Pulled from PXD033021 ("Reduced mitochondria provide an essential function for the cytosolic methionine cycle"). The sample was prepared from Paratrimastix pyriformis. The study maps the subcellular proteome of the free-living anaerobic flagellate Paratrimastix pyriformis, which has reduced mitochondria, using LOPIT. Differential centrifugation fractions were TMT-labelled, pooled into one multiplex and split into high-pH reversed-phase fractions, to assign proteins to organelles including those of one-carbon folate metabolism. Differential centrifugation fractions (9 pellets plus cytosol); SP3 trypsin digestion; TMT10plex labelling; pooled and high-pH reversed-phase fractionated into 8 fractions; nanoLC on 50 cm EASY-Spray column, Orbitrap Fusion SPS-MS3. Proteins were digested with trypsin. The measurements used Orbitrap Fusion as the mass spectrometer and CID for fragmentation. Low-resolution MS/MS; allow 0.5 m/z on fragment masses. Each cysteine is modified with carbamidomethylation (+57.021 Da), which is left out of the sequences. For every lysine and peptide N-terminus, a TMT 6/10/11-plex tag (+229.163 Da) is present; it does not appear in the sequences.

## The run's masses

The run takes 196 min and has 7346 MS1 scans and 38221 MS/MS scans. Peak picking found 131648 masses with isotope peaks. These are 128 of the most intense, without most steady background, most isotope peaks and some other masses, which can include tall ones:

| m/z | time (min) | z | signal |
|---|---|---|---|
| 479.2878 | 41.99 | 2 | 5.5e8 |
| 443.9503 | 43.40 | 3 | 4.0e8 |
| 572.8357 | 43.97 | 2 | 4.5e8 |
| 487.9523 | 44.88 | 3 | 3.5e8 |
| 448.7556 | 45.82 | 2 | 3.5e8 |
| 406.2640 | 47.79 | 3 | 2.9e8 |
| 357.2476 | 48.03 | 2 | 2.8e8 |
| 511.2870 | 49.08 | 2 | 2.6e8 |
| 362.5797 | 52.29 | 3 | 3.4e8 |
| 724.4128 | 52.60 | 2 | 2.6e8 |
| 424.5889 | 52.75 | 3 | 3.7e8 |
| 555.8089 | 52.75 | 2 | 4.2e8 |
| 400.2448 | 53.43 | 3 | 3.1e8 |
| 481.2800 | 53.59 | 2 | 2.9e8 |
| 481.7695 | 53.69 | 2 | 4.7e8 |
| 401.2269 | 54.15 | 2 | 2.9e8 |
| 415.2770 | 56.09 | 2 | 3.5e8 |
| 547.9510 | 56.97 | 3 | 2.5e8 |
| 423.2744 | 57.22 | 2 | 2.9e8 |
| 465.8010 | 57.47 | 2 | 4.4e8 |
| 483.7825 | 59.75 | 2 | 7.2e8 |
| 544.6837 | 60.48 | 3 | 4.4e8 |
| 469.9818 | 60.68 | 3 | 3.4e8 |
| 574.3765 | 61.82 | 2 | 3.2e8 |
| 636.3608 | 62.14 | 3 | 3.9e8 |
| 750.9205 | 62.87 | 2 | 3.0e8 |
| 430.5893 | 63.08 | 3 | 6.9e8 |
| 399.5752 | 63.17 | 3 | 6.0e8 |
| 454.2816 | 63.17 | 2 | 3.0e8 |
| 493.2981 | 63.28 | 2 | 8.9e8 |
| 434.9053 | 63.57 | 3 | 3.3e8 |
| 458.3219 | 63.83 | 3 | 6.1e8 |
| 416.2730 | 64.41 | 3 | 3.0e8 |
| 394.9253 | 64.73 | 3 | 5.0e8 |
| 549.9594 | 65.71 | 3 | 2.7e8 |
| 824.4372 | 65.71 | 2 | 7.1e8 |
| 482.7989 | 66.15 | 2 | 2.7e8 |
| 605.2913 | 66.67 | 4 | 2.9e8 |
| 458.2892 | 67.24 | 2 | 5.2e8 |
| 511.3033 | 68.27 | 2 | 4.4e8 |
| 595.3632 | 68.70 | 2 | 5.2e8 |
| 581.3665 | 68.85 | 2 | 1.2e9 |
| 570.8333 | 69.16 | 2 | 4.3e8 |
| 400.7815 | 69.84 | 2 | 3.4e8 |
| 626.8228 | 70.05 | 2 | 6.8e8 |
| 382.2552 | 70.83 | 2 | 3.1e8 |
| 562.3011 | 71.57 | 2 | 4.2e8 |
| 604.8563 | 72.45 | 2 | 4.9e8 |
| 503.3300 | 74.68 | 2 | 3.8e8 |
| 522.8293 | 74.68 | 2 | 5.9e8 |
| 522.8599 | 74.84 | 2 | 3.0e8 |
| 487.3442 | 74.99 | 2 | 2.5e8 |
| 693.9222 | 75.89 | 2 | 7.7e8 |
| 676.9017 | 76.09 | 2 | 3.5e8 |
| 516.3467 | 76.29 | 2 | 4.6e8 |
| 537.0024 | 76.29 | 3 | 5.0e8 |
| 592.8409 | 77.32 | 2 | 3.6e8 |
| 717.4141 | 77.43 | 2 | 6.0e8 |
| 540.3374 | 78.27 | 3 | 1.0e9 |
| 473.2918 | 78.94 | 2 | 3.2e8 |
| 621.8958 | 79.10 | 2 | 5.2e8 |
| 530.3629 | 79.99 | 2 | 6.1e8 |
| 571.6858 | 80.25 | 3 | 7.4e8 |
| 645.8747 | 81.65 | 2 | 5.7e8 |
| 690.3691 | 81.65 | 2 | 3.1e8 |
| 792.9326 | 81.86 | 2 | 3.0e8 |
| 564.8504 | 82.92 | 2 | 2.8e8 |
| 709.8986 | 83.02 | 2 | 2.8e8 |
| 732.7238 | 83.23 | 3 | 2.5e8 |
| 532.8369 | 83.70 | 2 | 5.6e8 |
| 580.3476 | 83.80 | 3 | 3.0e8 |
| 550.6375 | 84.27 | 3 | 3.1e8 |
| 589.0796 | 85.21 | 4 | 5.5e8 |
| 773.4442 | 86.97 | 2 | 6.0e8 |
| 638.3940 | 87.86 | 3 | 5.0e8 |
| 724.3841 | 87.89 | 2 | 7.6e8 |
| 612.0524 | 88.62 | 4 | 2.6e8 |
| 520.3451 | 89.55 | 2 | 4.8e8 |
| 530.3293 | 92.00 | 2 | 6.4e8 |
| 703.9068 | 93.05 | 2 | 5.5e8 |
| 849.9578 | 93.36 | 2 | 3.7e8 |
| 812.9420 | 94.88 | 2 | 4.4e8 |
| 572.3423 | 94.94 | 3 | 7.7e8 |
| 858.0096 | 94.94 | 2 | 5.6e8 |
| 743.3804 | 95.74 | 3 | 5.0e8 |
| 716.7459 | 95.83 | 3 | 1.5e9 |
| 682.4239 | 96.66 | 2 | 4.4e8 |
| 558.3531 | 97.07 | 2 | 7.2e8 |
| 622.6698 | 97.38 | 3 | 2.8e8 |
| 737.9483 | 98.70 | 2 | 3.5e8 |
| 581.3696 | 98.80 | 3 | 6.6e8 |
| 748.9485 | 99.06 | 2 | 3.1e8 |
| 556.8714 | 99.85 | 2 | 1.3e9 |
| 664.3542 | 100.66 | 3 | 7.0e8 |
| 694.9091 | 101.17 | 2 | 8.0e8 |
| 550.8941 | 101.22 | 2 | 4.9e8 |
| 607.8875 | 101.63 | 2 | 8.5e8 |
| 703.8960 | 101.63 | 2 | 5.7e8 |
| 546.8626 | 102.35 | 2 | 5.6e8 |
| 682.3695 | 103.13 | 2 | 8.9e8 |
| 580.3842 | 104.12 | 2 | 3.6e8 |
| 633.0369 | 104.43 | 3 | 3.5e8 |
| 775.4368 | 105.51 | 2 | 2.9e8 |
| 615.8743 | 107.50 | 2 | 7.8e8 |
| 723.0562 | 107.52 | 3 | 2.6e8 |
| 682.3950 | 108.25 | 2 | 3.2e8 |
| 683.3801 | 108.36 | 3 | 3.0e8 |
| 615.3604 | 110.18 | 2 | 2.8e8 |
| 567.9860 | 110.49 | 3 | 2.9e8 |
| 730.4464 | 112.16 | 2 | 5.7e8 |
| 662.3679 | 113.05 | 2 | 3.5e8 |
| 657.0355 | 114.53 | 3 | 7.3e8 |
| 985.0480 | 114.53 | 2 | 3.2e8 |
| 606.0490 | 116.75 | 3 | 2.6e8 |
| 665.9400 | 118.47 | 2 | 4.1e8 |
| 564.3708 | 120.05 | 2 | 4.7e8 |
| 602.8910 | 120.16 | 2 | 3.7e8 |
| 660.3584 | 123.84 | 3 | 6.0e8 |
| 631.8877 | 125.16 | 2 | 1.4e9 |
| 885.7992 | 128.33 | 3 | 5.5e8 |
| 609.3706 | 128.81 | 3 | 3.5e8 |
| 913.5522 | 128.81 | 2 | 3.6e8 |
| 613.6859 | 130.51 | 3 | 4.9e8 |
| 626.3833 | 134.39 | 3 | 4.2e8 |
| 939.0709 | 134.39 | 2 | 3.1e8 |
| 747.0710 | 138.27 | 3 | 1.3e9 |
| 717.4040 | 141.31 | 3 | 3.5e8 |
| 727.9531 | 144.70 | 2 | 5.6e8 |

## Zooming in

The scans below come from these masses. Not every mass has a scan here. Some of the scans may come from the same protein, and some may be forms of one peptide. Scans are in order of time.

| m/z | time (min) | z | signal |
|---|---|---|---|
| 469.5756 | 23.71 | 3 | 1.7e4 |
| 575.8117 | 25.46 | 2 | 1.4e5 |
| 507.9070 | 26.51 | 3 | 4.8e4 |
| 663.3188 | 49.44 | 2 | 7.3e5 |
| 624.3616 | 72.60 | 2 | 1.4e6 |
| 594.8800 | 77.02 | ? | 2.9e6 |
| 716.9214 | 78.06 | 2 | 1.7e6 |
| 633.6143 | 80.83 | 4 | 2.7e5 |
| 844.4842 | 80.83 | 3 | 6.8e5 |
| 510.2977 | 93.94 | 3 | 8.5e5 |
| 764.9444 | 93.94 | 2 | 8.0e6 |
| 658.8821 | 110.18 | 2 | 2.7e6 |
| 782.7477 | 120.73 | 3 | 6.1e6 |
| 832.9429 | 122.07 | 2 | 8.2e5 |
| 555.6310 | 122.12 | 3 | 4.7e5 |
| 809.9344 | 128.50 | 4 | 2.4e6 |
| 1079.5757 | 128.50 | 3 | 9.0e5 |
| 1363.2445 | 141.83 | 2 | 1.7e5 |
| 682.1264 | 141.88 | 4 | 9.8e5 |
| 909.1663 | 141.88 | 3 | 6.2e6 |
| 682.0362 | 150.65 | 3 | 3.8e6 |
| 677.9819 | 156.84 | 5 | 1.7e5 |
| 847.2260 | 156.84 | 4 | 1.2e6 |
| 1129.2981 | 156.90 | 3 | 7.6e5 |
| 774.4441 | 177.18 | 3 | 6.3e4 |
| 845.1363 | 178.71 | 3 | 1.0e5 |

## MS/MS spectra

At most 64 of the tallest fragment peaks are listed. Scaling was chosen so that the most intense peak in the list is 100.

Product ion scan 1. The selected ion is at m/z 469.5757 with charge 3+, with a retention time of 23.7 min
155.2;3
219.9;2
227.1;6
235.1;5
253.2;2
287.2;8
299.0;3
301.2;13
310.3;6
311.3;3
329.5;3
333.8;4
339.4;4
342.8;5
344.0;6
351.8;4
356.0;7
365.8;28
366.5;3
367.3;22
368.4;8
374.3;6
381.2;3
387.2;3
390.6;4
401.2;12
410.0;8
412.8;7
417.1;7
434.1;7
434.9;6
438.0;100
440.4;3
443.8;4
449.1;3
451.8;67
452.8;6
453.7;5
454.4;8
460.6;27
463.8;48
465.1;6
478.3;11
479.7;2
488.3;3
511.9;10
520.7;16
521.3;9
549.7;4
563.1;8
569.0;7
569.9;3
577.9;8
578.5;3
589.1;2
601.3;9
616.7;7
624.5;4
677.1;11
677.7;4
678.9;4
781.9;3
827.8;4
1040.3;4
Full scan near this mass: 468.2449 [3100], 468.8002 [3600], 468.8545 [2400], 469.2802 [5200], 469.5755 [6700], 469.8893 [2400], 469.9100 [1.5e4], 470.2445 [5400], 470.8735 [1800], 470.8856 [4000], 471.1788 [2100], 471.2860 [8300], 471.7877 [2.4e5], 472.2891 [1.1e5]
Assigned peaks: 253.2 -> y_2 +PH; 310.3 -> y_3 +G; 381.2 -> y_4 +A; 478.3 -> y_5 +P; 677.1 -> y_7 +AQ; 520.7 -> y_10(2+) +PHE; 367.3 -> b_1 +H; 601.3 -> b_3 +PH; 301.2 -> b_3(2+); 365.8 -> b_4(2+) +E; 401.2 -> b_5(2+) +A; 577.9 -> b_9(2+); 235.1 -> y_2-18; 511.9 -> y_10-18(2+); 463.8 -> parent-18(3+)
Top hit: HPHEAQPAGPH - very high
Protein: Methionine synthase (PAPYR_5128, A0ABQ8UIL1)

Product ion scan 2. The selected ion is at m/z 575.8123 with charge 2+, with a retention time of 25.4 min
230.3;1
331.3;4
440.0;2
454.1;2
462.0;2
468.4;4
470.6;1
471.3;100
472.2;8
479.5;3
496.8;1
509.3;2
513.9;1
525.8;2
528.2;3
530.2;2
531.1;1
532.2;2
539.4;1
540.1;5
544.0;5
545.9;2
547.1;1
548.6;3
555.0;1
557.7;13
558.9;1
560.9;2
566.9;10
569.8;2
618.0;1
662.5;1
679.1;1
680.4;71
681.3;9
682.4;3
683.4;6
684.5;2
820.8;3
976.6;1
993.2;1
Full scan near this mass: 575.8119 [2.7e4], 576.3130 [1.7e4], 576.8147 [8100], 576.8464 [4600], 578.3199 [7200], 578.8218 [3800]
Assigned peaks: 471.3 -> y_4; 683.4 -> y_6 +PD; 331.3 -> b_1 +T; 468.4 -> b_2 +H; 680.4 -> b_4 +PD; 976.6 -> b_7 +PAQ; 566.9 -> parent-18(2+); 472.2 -> y_4 13C; 681.3 -> b_4 13C; 684.5 -> y_6 13C
Top hit: THPDPAQR - low
Protein: Methionine synthase (PAPYR_5128, A0ABQ8UIL1), if the peptide is right

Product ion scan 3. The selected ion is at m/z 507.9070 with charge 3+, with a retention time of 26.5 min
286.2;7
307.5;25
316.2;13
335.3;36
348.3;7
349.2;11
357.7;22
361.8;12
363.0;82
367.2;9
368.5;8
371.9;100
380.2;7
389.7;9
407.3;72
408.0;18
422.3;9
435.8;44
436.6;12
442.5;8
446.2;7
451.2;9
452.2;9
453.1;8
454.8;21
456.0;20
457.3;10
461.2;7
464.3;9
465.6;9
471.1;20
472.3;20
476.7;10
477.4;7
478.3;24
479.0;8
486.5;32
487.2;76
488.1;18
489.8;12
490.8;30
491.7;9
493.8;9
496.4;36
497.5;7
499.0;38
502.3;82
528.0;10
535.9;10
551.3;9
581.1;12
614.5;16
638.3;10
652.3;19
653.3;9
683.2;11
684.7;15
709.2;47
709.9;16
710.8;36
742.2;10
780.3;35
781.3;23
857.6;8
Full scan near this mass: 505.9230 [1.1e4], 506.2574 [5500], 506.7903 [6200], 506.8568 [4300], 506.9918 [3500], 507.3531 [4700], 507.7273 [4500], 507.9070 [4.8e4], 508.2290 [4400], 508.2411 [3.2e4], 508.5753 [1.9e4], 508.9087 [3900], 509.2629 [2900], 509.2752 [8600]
Assigned peaks: 452.2 -> y_3 +NYR; 581.1 -> y_4 +E; 652.3 -> y_5 +A; 709.2 -> y_6 +G; 780.3 -> y_7 +A; 454.8 -> y_8(2+) +Q; 367.2 -> b_1 +H; 742.2 -> b_4 +CSQ; 371.9 -> b_4(2+); 407.3 -> b_5(2+) +A; 435.8 -> b_6(2+) +G; 535.9 -> b_8(2+) +AE; 499.0 -> a_2; 502.3 -> parent-18(3+); 653.3 -> y_5 13C; 781.3 -> y_7 13C
Top hit: HCSQAGAENYR - very high
Protein: E3 ubiquitin-protein ligase HECTD1 (PAPYR_6347, A0ABQ8UI26)

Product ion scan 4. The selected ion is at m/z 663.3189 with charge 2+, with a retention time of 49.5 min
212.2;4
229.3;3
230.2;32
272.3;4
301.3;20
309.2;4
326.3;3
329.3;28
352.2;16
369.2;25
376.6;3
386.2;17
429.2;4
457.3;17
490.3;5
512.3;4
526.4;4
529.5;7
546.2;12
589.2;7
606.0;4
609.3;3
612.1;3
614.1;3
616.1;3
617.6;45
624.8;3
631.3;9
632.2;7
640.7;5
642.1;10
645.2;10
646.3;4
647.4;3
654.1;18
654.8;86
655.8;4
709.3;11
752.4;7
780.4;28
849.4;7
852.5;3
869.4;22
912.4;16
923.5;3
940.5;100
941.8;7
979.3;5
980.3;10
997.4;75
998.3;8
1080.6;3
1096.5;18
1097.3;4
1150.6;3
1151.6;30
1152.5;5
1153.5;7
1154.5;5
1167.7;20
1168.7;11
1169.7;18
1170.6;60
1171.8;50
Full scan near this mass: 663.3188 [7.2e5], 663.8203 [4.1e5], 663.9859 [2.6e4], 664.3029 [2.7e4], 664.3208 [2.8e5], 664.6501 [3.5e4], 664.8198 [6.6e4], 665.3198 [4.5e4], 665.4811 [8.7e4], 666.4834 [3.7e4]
Assigned peaks: 386.2 -> y_3 +PNR; 546.2 -> y_4 +C; 709.3 -> y_5 +Y; 869.4 -> y_6 +C; 997.4 -> y_7 +Q; 329.3 -> b_1 +V; 457.3 -> b_2 +Q; 780.4 -> b_4 +CY; 940.5 -> b_5 +C; 1151.6 -> b_7 +PN; 369.2 -> y_3-17; 980.3 -> y_7-17; 923.5 -> b_5-17; 301.3 -> a_1; 752.4 -> a_4; 912.4 -> a_5; 654.8 -> parent-18(2+); 998.3 -> y_7 13C; 1152.5 -> b_7 13C
Top hit: VQCYCPNR - very high
Protein: E3 ubiquitin-protein ligase HECTD1 (PAPYR_6347, A0ABQ8UI26)

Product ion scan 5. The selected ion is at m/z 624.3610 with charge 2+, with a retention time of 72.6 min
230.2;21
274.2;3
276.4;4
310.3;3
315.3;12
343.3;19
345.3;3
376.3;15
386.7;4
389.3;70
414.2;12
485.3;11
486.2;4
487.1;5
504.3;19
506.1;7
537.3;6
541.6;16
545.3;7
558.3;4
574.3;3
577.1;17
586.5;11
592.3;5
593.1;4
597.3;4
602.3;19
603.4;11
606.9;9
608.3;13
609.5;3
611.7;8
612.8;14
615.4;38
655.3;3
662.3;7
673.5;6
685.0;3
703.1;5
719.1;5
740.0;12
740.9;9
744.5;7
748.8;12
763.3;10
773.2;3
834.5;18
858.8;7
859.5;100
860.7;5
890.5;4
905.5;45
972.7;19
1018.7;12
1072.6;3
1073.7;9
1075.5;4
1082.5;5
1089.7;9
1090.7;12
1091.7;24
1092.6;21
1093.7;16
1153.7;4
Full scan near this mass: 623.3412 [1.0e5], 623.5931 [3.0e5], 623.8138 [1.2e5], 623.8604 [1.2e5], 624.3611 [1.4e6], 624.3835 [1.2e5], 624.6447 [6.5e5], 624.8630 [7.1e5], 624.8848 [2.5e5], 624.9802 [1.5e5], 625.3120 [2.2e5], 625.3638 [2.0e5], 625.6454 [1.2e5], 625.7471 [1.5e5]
Assigned peaks: 389.3 -> y_3 +LTR; 504.3 -> y_4 +D; 662.3 -> y_6 +SA; 763.3 -> y_7 +T; 834.5 -> y_8 +A; 905.5 -> y_9 +A; 343.3 -> b_1 +L; 414.2 -> b_2 +A; 485.3 -> b_3 +A; 673.5 -> b_5 +TS; 744.5 -> b_6 +A; 859.5 -> b_7 +D; 972.7 -> b_8 +L; 1073.7 -> b_9 +T; 315.3 -> a_1; 615.4 -> parent-18(2+); 860.7 -> b_7 13C
Top hit: LAATSADLTR - very high
Protein: a variant or close relative of E3 ubiquitin-protein ligase HECTD1 (PAPYR_6347, A0ABQ8UI26)

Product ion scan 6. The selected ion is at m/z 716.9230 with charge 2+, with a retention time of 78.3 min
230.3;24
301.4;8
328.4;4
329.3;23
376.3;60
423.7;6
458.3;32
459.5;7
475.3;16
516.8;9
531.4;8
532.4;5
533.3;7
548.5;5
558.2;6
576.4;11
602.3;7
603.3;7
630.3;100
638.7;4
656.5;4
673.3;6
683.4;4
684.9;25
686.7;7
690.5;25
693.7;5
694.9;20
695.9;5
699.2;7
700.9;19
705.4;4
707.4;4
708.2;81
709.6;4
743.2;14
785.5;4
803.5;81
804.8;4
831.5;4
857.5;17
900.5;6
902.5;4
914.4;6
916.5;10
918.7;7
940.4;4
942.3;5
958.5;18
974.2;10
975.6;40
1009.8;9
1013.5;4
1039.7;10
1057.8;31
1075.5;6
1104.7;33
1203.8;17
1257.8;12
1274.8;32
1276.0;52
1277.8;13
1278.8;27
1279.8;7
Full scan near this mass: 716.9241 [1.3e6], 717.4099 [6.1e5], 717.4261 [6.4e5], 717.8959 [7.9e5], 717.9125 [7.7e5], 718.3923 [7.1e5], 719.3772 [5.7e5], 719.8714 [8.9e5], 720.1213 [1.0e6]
Assigned peaks: 376.3 -> y_1 +K; 475.3 -> y_2 +V; 576.4 -> y_3 +T; 690.5 -> y_4 +N; 803.5 -> y_5 +L; 918.7 -> y_6 +D; 975.6 -> y_7 +G; 1104.7 -> y_8 +E; 329.3 -> b_1 +V; 458.3 -> b_2 +E; 630.3 -> b_4 +GD; 743.2 -> b_5 +L; 857.5 -> b_6 +N; 958.5 -> b_7 +T; 1057.8 -> b_8 +V; 673.3 -> y_4-17; 785.5 -> y_5-18; 900.5 -> y_6-18; 1039.7 -> b_8-18; 301.4 -> a_1; 602.3 -> a_4; 708.2 -> parent-18(2+); 459.5 -> b_2 13C
Top hit: VEGDLNTVK - very high
Protein: Uncharacterized protein (PAPYR_5002, A0ABQ8UMH2)

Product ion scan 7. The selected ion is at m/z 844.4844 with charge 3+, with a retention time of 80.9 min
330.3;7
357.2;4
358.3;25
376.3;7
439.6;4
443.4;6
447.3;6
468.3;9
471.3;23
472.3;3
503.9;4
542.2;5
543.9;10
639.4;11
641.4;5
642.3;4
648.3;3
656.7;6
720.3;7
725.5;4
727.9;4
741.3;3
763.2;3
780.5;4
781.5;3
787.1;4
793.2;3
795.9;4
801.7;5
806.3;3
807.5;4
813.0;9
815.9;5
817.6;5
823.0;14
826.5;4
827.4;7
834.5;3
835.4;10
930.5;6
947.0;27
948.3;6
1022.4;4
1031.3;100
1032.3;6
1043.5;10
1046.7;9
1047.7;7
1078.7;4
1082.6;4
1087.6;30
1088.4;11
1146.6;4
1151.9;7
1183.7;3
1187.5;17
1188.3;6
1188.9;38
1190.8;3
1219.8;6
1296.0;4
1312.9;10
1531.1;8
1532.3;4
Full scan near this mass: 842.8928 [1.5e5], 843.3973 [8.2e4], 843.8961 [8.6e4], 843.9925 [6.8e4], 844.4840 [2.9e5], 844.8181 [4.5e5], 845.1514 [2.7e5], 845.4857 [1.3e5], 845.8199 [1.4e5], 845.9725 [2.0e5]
Assigned peaks: 376.3 -> y_1 +K; 447.3 -> y_2 +A; 930.5 -> y_7; 543.9 -> y_8(2+) +R; 1312.9 -> y_10 +PE; 727.9 -> y_12(2+) +AA; 947.0 -> y_18(2+); 1031.3 -> y_20(2+) +PA; 1087.6 -> y_21(2+) +L; 358.3 -> b_1 +Q; 471.3 -> b_2 +L; 639.4 -> b_4 +PA; 807.5 -> b_6 +PA; 468.3 -> b_8(2+) +AG; 1219.8 -> b_12; 1043.5 -> b_20(2+); 330.3 -> a_1; 443.4 -> a_2; 472.3 -> b_2 13C
Top hit: QLPAPAAGAAAAPERPSVAEAK - very high
Protein: Methionine synthase (PAPYR_5128, A0ABQ8UIL1)

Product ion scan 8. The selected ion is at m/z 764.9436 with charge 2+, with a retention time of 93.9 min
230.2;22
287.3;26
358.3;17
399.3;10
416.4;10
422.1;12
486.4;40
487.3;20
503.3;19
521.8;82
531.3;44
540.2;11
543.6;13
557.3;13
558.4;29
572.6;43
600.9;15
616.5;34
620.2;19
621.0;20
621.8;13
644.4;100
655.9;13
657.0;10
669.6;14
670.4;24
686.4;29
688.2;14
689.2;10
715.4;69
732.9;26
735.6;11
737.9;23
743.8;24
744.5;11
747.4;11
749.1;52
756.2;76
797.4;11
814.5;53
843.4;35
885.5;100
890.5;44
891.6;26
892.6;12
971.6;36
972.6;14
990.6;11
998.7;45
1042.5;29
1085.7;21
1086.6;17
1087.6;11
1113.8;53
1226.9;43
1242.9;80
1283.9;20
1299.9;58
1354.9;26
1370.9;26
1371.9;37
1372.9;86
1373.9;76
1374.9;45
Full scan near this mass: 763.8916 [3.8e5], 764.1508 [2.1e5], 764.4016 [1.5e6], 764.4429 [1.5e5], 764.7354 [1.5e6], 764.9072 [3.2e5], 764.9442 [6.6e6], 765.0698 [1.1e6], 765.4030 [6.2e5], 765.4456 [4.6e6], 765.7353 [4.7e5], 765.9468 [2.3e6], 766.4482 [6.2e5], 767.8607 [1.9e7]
Assigned peaks: 416.4 -> y_4; 558.4 -> y_6 +AA; 686.4 -> y_7 +Q; 814.5 -> y_8 +Q; 885.5 -> y_9 +A; 998.7 -> y_10 +L; 1242.9 -> y_12 +PF; 287.3 -> b_1 +G; 531.3 -> b_3 +PF; 644.4 -> b_4 +L; 715.4 -> b_5 +A; 843.4 -> b_6 +Q; 971.6 -> b_7 +Q; 1042.5 -> b_8 +A; 1113.8 -> b_9 +A; 1226.9 -> b_10 +L; 1283.9 -> b_11 +G; 1354.9 -> b_12 +A; 399.3 -> y_4-17; 503.3 -> a_3; 616.5 -> a_4; 756.2 -> parent-18(2+); 972.6 -> b_7 13C
Top hit: GPFLAQQAALGAR - very high
Protein: Methionine synthase (PAPYR_5128, A0ABQ8UIL1)

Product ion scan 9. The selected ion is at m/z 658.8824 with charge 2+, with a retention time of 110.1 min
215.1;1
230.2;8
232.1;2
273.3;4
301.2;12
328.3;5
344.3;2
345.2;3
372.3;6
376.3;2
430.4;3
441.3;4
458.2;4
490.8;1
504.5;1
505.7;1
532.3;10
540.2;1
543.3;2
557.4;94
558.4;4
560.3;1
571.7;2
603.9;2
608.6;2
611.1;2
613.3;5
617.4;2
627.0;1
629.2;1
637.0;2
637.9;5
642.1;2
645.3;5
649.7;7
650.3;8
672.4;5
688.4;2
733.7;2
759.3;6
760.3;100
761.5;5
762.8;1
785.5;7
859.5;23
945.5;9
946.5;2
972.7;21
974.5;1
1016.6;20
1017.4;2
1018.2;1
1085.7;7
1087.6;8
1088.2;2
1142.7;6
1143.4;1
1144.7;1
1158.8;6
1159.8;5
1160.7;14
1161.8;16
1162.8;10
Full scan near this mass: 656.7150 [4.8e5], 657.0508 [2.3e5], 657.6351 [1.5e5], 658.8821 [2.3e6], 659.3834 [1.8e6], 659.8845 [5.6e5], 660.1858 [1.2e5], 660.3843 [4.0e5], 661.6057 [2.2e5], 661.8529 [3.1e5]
Assigned peaks: 232.1 -> y_2 +GR; 345.2 -> y_3 +L; 458.2 -> y_4 +I; 557.4 -> y_5 +V; 672.4 -> y_6 +D; 785.5 -> y_7 +L; 945.5 -> y_8 +C; 1016.6 -> y_9 +A; 301.2 -> b_1 +A; 372.3 -> b_2 +A; 532.3 -> b_3 +C; 645.3 -> b_4 +L; 760.3 -> b_5 +D; 859.5 -> b_6 +V; 972.7 -> b_7 +I; 1085.7 -> b_8 +L; 1142.7 -> b_9 +G; 441.3 -> y_4-17; 273.3 -> a_1; 617.4 -> a_4; 558.4 -> y_5 13C; 946.5 -> y_8 13C; 1017.4 -> y_9 13C
Top hit: AACLDVILGR - very high
Protein: Methionine synthase (PAPYR_5128, A0ABQ8UIL1)

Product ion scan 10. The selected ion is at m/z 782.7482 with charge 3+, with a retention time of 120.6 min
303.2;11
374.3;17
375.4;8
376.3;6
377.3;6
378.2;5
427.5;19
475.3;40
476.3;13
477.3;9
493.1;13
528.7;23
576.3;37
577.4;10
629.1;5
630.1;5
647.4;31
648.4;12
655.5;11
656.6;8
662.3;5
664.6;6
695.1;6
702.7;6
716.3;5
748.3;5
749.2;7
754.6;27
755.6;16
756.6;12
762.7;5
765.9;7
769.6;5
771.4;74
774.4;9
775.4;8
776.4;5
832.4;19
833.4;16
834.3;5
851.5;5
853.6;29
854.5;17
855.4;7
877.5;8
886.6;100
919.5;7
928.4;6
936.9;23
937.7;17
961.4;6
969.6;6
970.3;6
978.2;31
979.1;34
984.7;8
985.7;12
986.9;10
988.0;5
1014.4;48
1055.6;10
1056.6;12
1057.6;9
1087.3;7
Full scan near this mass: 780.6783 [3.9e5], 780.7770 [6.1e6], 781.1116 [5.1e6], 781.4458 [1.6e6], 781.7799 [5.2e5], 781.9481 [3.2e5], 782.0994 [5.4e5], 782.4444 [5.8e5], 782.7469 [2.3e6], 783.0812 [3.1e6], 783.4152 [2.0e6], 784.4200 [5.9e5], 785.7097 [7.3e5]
Assigned peaks: 303.2 -> y_2 +QR; 374.3 -> y_3 +A; 475.3 -> y_4 +T; 576.3 -> y_5 +T; 647.4 -> y_6 +A; 775.4 -> y_7 +Q; 832.4 -> y_8 +G; 655.5 -> b_5; 754.6 -> b_6 +V; 853.6 -> b_7 +V; 427.5 -> b_7(2+); 984.7 -> b_8 +M; 1055.6 -> b_9 +A; 936.9 -> b_17(2+); 978.2 -> b_18-18(2+); 476.3 -> y_4 13C; 577.4 -> y_5 13C; 648.4 -> y_6 13C; 755.6 -> b_6 13C; 776.4 -> y_7 13C; 854.5 -> b_7 13C
Top hit: LGAALVVMASDEQGQATTAQR - very high
Protein: Methionine synthase (PAPYR_5128, A0ABQ8UIL1)

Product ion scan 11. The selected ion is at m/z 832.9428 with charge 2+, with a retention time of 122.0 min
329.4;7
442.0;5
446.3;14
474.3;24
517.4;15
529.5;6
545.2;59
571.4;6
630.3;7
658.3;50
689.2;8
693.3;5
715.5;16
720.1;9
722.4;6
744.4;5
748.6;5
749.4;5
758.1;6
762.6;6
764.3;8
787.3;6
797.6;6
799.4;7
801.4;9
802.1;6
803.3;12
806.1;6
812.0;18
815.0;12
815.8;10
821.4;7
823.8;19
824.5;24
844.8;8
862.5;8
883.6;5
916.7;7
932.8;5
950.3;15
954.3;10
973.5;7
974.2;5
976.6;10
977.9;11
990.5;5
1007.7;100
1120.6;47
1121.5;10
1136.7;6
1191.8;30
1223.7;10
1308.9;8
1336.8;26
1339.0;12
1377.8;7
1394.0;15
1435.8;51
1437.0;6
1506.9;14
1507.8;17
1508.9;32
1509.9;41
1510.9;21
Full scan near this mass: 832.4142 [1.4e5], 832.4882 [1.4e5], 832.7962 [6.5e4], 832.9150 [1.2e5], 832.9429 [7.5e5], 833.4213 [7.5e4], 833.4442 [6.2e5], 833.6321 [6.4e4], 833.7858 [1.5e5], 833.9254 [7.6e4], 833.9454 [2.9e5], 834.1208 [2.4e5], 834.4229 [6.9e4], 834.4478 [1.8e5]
Assigned peaks: 329.4 -> y_3 +GPR; 529.5 -> y_5 +SL; 689.2 -> y_6 +C; 803.3 -> y_7 +N; 950.3 -> y_8 +F; 1007.7 -> y_9 +G; 1120.6 -> y_10 +I; 1191.8 -> y_11 +A; 474.3 -> b_2 +PF; 545.2 -> b_3 +A; 658.3 -> b_4 +I; 715.5 -> b_5 +G; 862.5 -> b_6 +F; 976.6 -> b_7 +N; 1136.7 -> b_8 +C; 1223.7 -> b_9 +S; 1336.8 -> b_10 +L; 1394.0 -> b_11 +G; 990.5 -> y_9-17; 446.3 -> a_2; 517.4 -> a_3; 630.3 -> a_4; 823.8 -> parent-18(2+); 1121.5 -> y_10 13C
Top hit: PFAIGFNCSLGPR - very high
Protein: Methionine synthase (PAPYR_5128, A0ABQ8UIL1)

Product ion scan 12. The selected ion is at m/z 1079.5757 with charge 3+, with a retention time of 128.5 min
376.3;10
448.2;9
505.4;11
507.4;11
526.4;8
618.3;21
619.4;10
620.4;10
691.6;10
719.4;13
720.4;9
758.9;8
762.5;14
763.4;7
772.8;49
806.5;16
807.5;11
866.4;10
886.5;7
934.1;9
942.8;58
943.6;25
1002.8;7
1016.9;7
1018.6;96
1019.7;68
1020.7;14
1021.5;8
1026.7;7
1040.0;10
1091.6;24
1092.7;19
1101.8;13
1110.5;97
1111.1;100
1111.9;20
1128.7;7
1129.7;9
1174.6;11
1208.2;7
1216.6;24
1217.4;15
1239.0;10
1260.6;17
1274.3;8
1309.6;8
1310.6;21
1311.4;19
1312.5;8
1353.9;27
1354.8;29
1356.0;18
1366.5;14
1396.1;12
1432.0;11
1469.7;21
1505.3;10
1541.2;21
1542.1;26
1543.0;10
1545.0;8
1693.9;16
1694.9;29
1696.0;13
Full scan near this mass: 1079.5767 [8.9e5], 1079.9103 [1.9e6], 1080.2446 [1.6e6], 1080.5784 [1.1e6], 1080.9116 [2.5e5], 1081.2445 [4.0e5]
Assigned peaks: 376.3 -> y_1 +K; 507.4 -> y_2 +M; 620.4 -> y_3 +L; 691.6 -> y_4 +A; 762.5 -> y_5 +A; 1020.7 -> y_7 +EE; 1091.6 -> y_8 +A; 1353.9 -> y_10 +FD; 1693.9 -> y_13 +PQD; 1110.5 -> y_16(2+) +APK; 1216.6 -> y_18(2+) +PD; 1310.6 -> y_20(2+) +TS; 505.4 -> b_3 +AFG; 719.4 -> b_5 +IT; 806.5 -> b_6 +S; 1018.6 -> b_8 +PD; 772.8 -> b_11(2+) +APK; 942.8 -> b_14(2+) +PQD; 886.5 -> b_7-17; 763.4 -> y_5 13C; 1019.7 -> b_8 13C; 1021.5 -> y_7 13C; 1092.7 -> y_8 13C; 1354.8 -> y_10 13C
Top hit: AFGITSPDAPKPQDFDAEEAALMK - very high
Protein: Methionine synthase (PAPYR_5128, A0ABQ8UIL1)

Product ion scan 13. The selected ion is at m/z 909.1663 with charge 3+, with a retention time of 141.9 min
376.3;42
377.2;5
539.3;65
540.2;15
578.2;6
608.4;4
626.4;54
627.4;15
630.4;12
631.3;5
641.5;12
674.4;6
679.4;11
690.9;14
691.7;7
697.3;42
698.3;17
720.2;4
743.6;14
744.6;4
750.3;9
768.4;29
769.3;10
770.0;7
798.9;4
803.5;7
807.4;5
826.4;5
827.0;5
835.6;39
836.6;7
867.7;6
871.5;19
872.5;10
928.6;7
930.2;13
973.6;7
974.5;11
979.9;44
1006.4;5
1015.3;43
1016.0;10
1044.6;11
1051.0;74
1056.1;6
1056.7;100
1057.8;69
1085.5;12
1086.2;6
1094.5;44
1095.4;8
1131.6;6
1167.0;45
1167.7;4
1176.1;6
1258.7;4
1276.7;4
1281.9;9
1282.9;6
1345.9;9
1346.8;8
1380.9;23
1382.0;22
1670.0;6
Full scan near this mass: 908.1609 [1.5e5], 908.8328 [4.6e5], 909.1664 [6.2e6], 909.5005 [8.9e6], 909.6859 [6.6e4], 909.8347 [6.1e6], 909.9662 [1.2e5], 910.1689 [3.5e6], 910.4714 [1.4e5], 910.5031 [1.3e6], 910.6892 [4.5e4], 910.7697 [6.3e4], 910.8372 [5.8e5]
Assigned peaks: 376.3 -> y_1 +K; 539.3 -> y_2 +Y; 626.4 -> y_3 +S; 697.3 -> y_4 +A; 768.4 -> y_5 +A; 867.7 -> y_6 +V; 1258.7 -> y_9 +FDE; 1345.9 -> y_10 +S; 1670.0 -> y_14; 835.6 -> y_14(2+); 630.4 -> b_4; 743.6 -> b_5 +L; 871.5 -> b_6 +Q; 928.6 -> b_7 +G; 1056.7 -> b_8 +Q; 1281.9 -> b_11 +PGA; 641.5 -> b_11(2+); 1380.9 -> b_12 +V; 690.9 -> b_12(2+); 930.2 -> b_16(2+); 979.9 -> b_17(2+) +V; 1015.3 -> b_18(2+) +A; 1051.0 -> b_19(2+) +A; 1094.5 -> b_20(2+) +S; 608.4 -> y_3-18; 679.4 -> y_4-18; 798.9 -> b_14-18(2+); 1167.0 -> b_21-18(2+); 750.3 -> y_5-18 or y_12-17(2+); 1085.5 -> b_20-18(2+) or b_20-17(2+); 377.2 -> y_1 13C; 540.2 -> y_2 13C; 627.4 -> y_3 13C; 631.3 -> b_4 13C; 698.3 -> y_4 13C; 744.6 -> b_5 13C; 769.3 -> y_5 13C; 872.5 -> b_6 13C; 1057.8 -> b_8 13C; 1282.9 -> b_11 13C; 1346.8 -> y_10 13C; 1382.0 -> b_12 13C
Top hit: SLSLLQGQPGAVSFDEVAASYK - very high
Protein: Methionine synthase (PAPYR_5128, A0ABQ8UIL1)

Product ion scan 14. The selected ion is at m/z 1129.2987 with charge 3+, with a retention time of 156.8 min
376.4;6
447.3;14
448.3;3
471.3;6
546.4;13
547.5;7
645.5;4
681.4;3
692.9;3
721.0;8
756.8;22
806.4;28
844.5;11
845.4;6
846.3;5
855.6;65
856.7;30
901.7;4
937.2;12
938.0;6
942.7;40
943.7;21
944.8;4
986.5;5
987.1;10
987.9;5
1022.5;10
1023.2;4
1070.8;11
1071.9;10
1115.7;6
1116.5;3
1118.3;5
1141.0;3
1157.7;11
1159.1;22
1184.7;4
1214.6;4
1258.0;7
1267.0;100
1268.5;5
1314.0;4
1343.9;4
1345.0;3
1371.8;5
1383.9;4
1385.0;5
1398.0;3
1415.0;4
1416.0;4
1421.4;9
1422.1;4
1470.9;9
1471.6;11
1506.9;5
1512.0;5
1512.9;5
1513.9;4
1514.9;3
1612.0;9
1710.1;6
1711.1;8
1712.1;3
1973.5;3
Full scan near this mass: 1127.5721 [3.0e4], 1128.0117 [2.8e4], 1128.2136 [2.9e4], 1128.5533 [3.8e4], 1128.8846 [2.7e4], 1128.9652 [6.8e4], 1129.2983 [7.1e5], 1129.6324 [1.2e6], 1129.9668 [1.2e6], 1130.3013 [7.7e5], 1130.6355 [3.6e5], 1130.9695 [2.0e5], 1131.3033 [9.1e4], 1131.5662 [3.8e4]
Assigned peaks: 376.4 -> y_1 +K; 447.3 -> y_2 +A; 546.4 -> y_3 +V; 645.5 -> y_4 +V; 855.6 -> y_6 +PI; 942.7 -> y_7 +S; 1070.8 -> y_8 +Q; 1157.7 -> y_9 +S; 1343.9 -> y_11 +DA; 471.3 -> b_2 +LQ; 681.4 -> b_4 +PL; 844.5 -> b_5 +Y; 901.7 -> b_6 +G; 1184.7 -> b_9 +PAD; 1383.9 -> b_12 +GAA; 721.0 -> b_13(2+) +G; 1512.0 -> b_14 +A; 806.4 -> b_15(2+) +V; 1710.1 -> b_16 +V; 937.2 -> b_17(2+) +Y; 986.5 -> b_18(2+) +V; 1022.5 -> b_19(2+) +A; 1159.1 -> y_22(2+) or b_22(2+); 448.3 -> y_2 13C; 547.5 -> y_3 13C; 845.4 -> b_5 13C; 856.7 -> y_6 13C; 943.7 -> y_7 13C; 1071.9 -> y_8 13C; 1345.0 -> y_11 13C; 1512.9 -> b_14 13C
Top hit: LQPLYGPADGAAGAVVYVADASQSPIVVAK - very high
Protein: Methionine synthase (PAPYR_5128, A0ABQ8UIL1)

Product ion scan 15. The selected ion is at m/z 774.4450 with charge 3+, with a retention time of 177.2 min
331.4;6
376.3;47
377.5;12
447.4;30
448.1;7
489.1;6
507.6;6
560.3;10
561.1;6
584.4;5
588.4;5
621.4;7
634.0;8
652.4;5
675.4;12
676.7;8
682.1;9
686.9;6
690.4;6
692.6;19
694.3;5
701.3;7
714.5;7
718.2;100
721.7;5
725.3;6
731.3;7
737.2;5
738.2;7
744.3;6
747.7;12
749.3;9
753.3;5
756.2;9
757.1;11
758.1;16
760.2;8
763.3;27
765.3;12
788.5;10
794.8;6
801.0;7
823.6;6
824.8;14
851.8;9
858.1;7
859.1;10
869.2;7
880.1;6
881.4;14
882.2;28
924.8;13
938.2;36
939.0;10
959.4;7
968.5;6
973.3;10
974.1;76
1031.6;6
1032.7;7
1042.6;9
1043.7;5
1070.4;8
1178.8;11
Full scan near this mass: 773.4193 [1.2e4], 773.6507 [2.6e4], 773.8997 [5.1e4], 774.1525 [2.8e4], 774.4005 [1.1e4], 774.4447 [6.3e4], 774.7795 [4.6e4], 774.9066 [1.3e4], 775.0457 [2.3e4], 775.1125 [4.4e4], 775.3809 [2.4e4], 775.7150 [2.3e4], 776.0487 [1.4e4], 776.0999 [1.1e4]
Assigned peaks: 376.3 -> y_1 +K; 447.4 -> y_2 +A; 560.3 -> y_3 +L; 675.4 -> y_4 +D; 788.5 -> y_5 +L; 621.4 -> b_3 +YDL; 1031.6 -> b_7; 1178.8 -> b_8 +F; 718.2 -> b_11(2+) +GQA; 881.4 -> b_14(2+) +VLD; 938.2 -> b_15(2+) +L; 758.1 -> y_12-18(2+)
Top hit: YDLAPELFGQAVLDLAK - very high
Protein: Methionine synthase (PAPYR_5128, A0ABQ8UIL1)

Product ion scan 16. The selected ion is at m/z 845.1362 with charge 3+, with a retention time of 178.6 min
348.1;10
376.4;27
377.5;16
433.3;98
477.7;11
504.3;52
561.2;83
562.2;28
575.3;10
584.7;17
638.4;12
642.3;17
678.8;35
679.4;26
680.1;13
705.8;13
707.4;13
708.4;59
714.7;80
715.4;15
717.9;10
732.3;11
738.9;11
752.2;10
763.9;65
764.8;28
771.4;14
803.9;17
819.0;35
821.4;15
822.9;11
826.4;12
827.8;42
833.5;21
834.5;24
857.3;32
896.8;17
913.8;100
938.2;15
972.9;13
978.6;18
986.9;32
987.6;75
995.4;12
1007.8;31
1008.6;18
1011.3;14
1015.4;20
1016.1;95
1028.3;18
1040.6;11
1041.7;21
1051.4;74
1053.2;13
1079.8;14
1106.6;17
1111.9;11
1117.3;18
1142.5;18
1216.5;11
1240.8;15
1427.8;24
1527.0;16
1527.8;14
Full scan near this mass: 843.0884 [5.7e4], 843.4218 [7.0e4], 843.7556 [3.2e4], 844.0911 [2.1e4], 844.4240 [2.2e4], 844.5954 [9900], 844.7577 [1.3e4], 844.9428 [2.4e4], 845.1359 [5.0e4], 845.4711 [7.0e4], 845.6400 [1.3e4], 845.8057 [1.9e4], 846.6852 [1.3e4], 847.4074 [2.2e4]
Assigned peaks: 376.4 -> y_1 +K; 433.3 -> y_2 +G; 504.3 -> y_3 +A; 561.2 -> y_4 +G; 708.4 -> y_5 +F; 821.4 -> y_6 +L; 1007.8 -> y_8 +GE; 1106.6 -> y_9 +V; 1011.3 -> y_19(2+); 1117.3 -> y_21(2+) +VI; 642.3 -> b_4; 1040.6 -> b_8; 678.8 -> b_12(2+); 1427.8 -> b_13 +A; 714.7 -> b_13(2+); 1527.0 -> b_14 +V; 763.9 -> b_14(2+); 857.3 -> b_16(2+) +GE; 913.8 -> b_17(2+) +L; 986.9 -> b_18(2+) +F; 1051.4 -> b_20(2+) +GA; 1079.8 -> b_21(2+) +G; 562.2 -> y_4 13C; 1008.6 -> y_8 13C
Top hit: AVIEGPLMAGMGAVGELFGAGK - very high
Protein: Methionine synthase (PAPYR_5128, A0ABQ8UIL1)

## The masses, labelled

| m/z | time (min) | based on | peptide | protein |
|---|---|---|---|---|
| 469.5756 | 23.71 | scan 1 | HPHEAQPAGPH | Methionine synthase (A0ABQ8UIL1) |
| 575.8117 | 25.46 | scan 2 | THPDPAQR (uncertain) | Methionine synthase (A0ABQ8UIL1), if the peptide is right |
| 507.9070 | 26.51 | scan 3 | HCSQAGAENYR | E3 ubiquitin-protein ligase HECTD1 (A0ABQ8UI26) |
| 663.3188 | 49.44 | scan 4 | VQCYCPNR | E3 ubiquitin-protein ligase HECTD1 (A0ABQ8UI26) |
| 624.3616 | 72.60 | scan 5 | LAATSADLTR | a variant or close relative of E3 ubiquitin-protein ligase HECTD1 (A0ABQ8UI26) |
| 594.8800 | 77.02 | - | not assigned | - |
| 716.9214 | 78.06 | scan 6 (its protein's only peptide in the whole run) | VEGDLNTVK | Uncharacterized protein (A0ABQ8UMH2) (rests on one peptide) |
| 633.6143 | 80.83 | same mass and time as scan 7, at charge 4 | QLPAPAAGAAAAPERPSVAEAK | Methionine synthase (A0ABQ8UIL1) |
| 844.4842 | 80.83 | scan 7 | QLPAPAAGAAAAPERPSVAEAK | Methionine synthase (A0ABQ8UIL1) |
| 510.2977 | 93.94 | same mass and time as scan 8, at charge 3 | GPFLAQQAALGAR | Methionine synthase (A0ABQ8UIL1) |
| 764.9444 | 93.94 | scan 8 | GPFLAQQAALGAR | Methionine synthase (A0ABQ8UIL1) |
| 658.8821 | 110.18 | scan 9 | AACLDVILGR | Methionine synthase (A0ABQ8UIL1) |
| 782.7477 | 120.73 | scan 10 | LGAALVVMASDEQGQATTAQR | Methionine synthase (A0ABQ8UIL1) |
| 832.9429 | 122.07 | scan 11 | PFAIGFNCSLGPR | Methionine synthase (A0ABQ8UIL1) |
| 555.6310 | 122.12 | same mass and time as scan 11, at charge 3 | PFAIGFNCSLGPR | Methionine synthase (A0ABQ8UIL1) |
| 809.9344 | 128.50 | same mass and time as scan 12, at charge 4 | AFGITSPDAPKPQDFDAEEAALMK | Methionine synthase (A0ABQ8UIL1) |
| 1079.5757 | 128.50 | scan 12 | AFGITSPDAPKPQDFDAEEAALMK | Methionine synthase (A0ABQ8UIL1) |
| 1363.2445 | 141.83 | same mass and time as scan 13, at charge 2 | SLSLLQGQPGAVSFDEVAASYK | Methionine synthase (A0ABQ8UIL1) |
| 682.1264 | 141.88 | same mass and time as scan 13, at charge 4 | SLSLLQGQPGAVSFDEVAASYK | Methionine synthase (A0ABQ8UIL1) |
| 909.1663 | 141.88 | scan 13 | SLSLLQGQPGAVSFDEVAASYK | Methionine synthase (A0ABQ8UIL1) |
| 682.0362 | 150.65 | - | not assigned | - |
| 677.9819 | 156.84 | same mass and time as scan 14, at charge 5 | LQPLYGPADGAAGAVVYVADASQSPIVVAK | Methionine synthase (A0ABQ8UIL1) |
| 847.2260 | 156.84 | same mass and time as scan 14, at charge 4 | LQPLYGPADGAAGAVVYVADASQSPIVVAK | Methionine synthase (A0ABQ8UIL1) |
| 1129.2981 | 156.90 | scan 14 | LQPLYGPADGAAGAVVYVADASQSPIVVAK | Methionine synthase (A0ABQ8UIL1) |
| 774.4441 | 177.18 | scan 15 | YDLAPELFGQAVLDLAK | Methionine synthase (A0ABQ8UIL1) |
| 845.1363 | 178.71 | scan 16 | AVIEGPLMAGMGAVGELFGAGK | Methionine synthase (A0ABQ8UIL1) |

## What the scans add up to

- Scans 1, 7, 8, 9, 10, 11, 12, 13, 14, 15 and 16: 11 peptides of Methionine synthase (PAPYR_5128, A0ABQ8UIL1). These scans cover residues 142-163, 238-250, 285-301, 365-375, 506-526, 625-634, 674-695, 728-749, 858-887, 895-907 and 971-994 of its 1103 residues. Scan 2 may belong here too.
- Scans 3, 4 and 5: 3 peptides of E3 ubiquitin-protein ligase HECTD1 (PAPYR_6347, A0ABQ8UI26) or of its close relatives.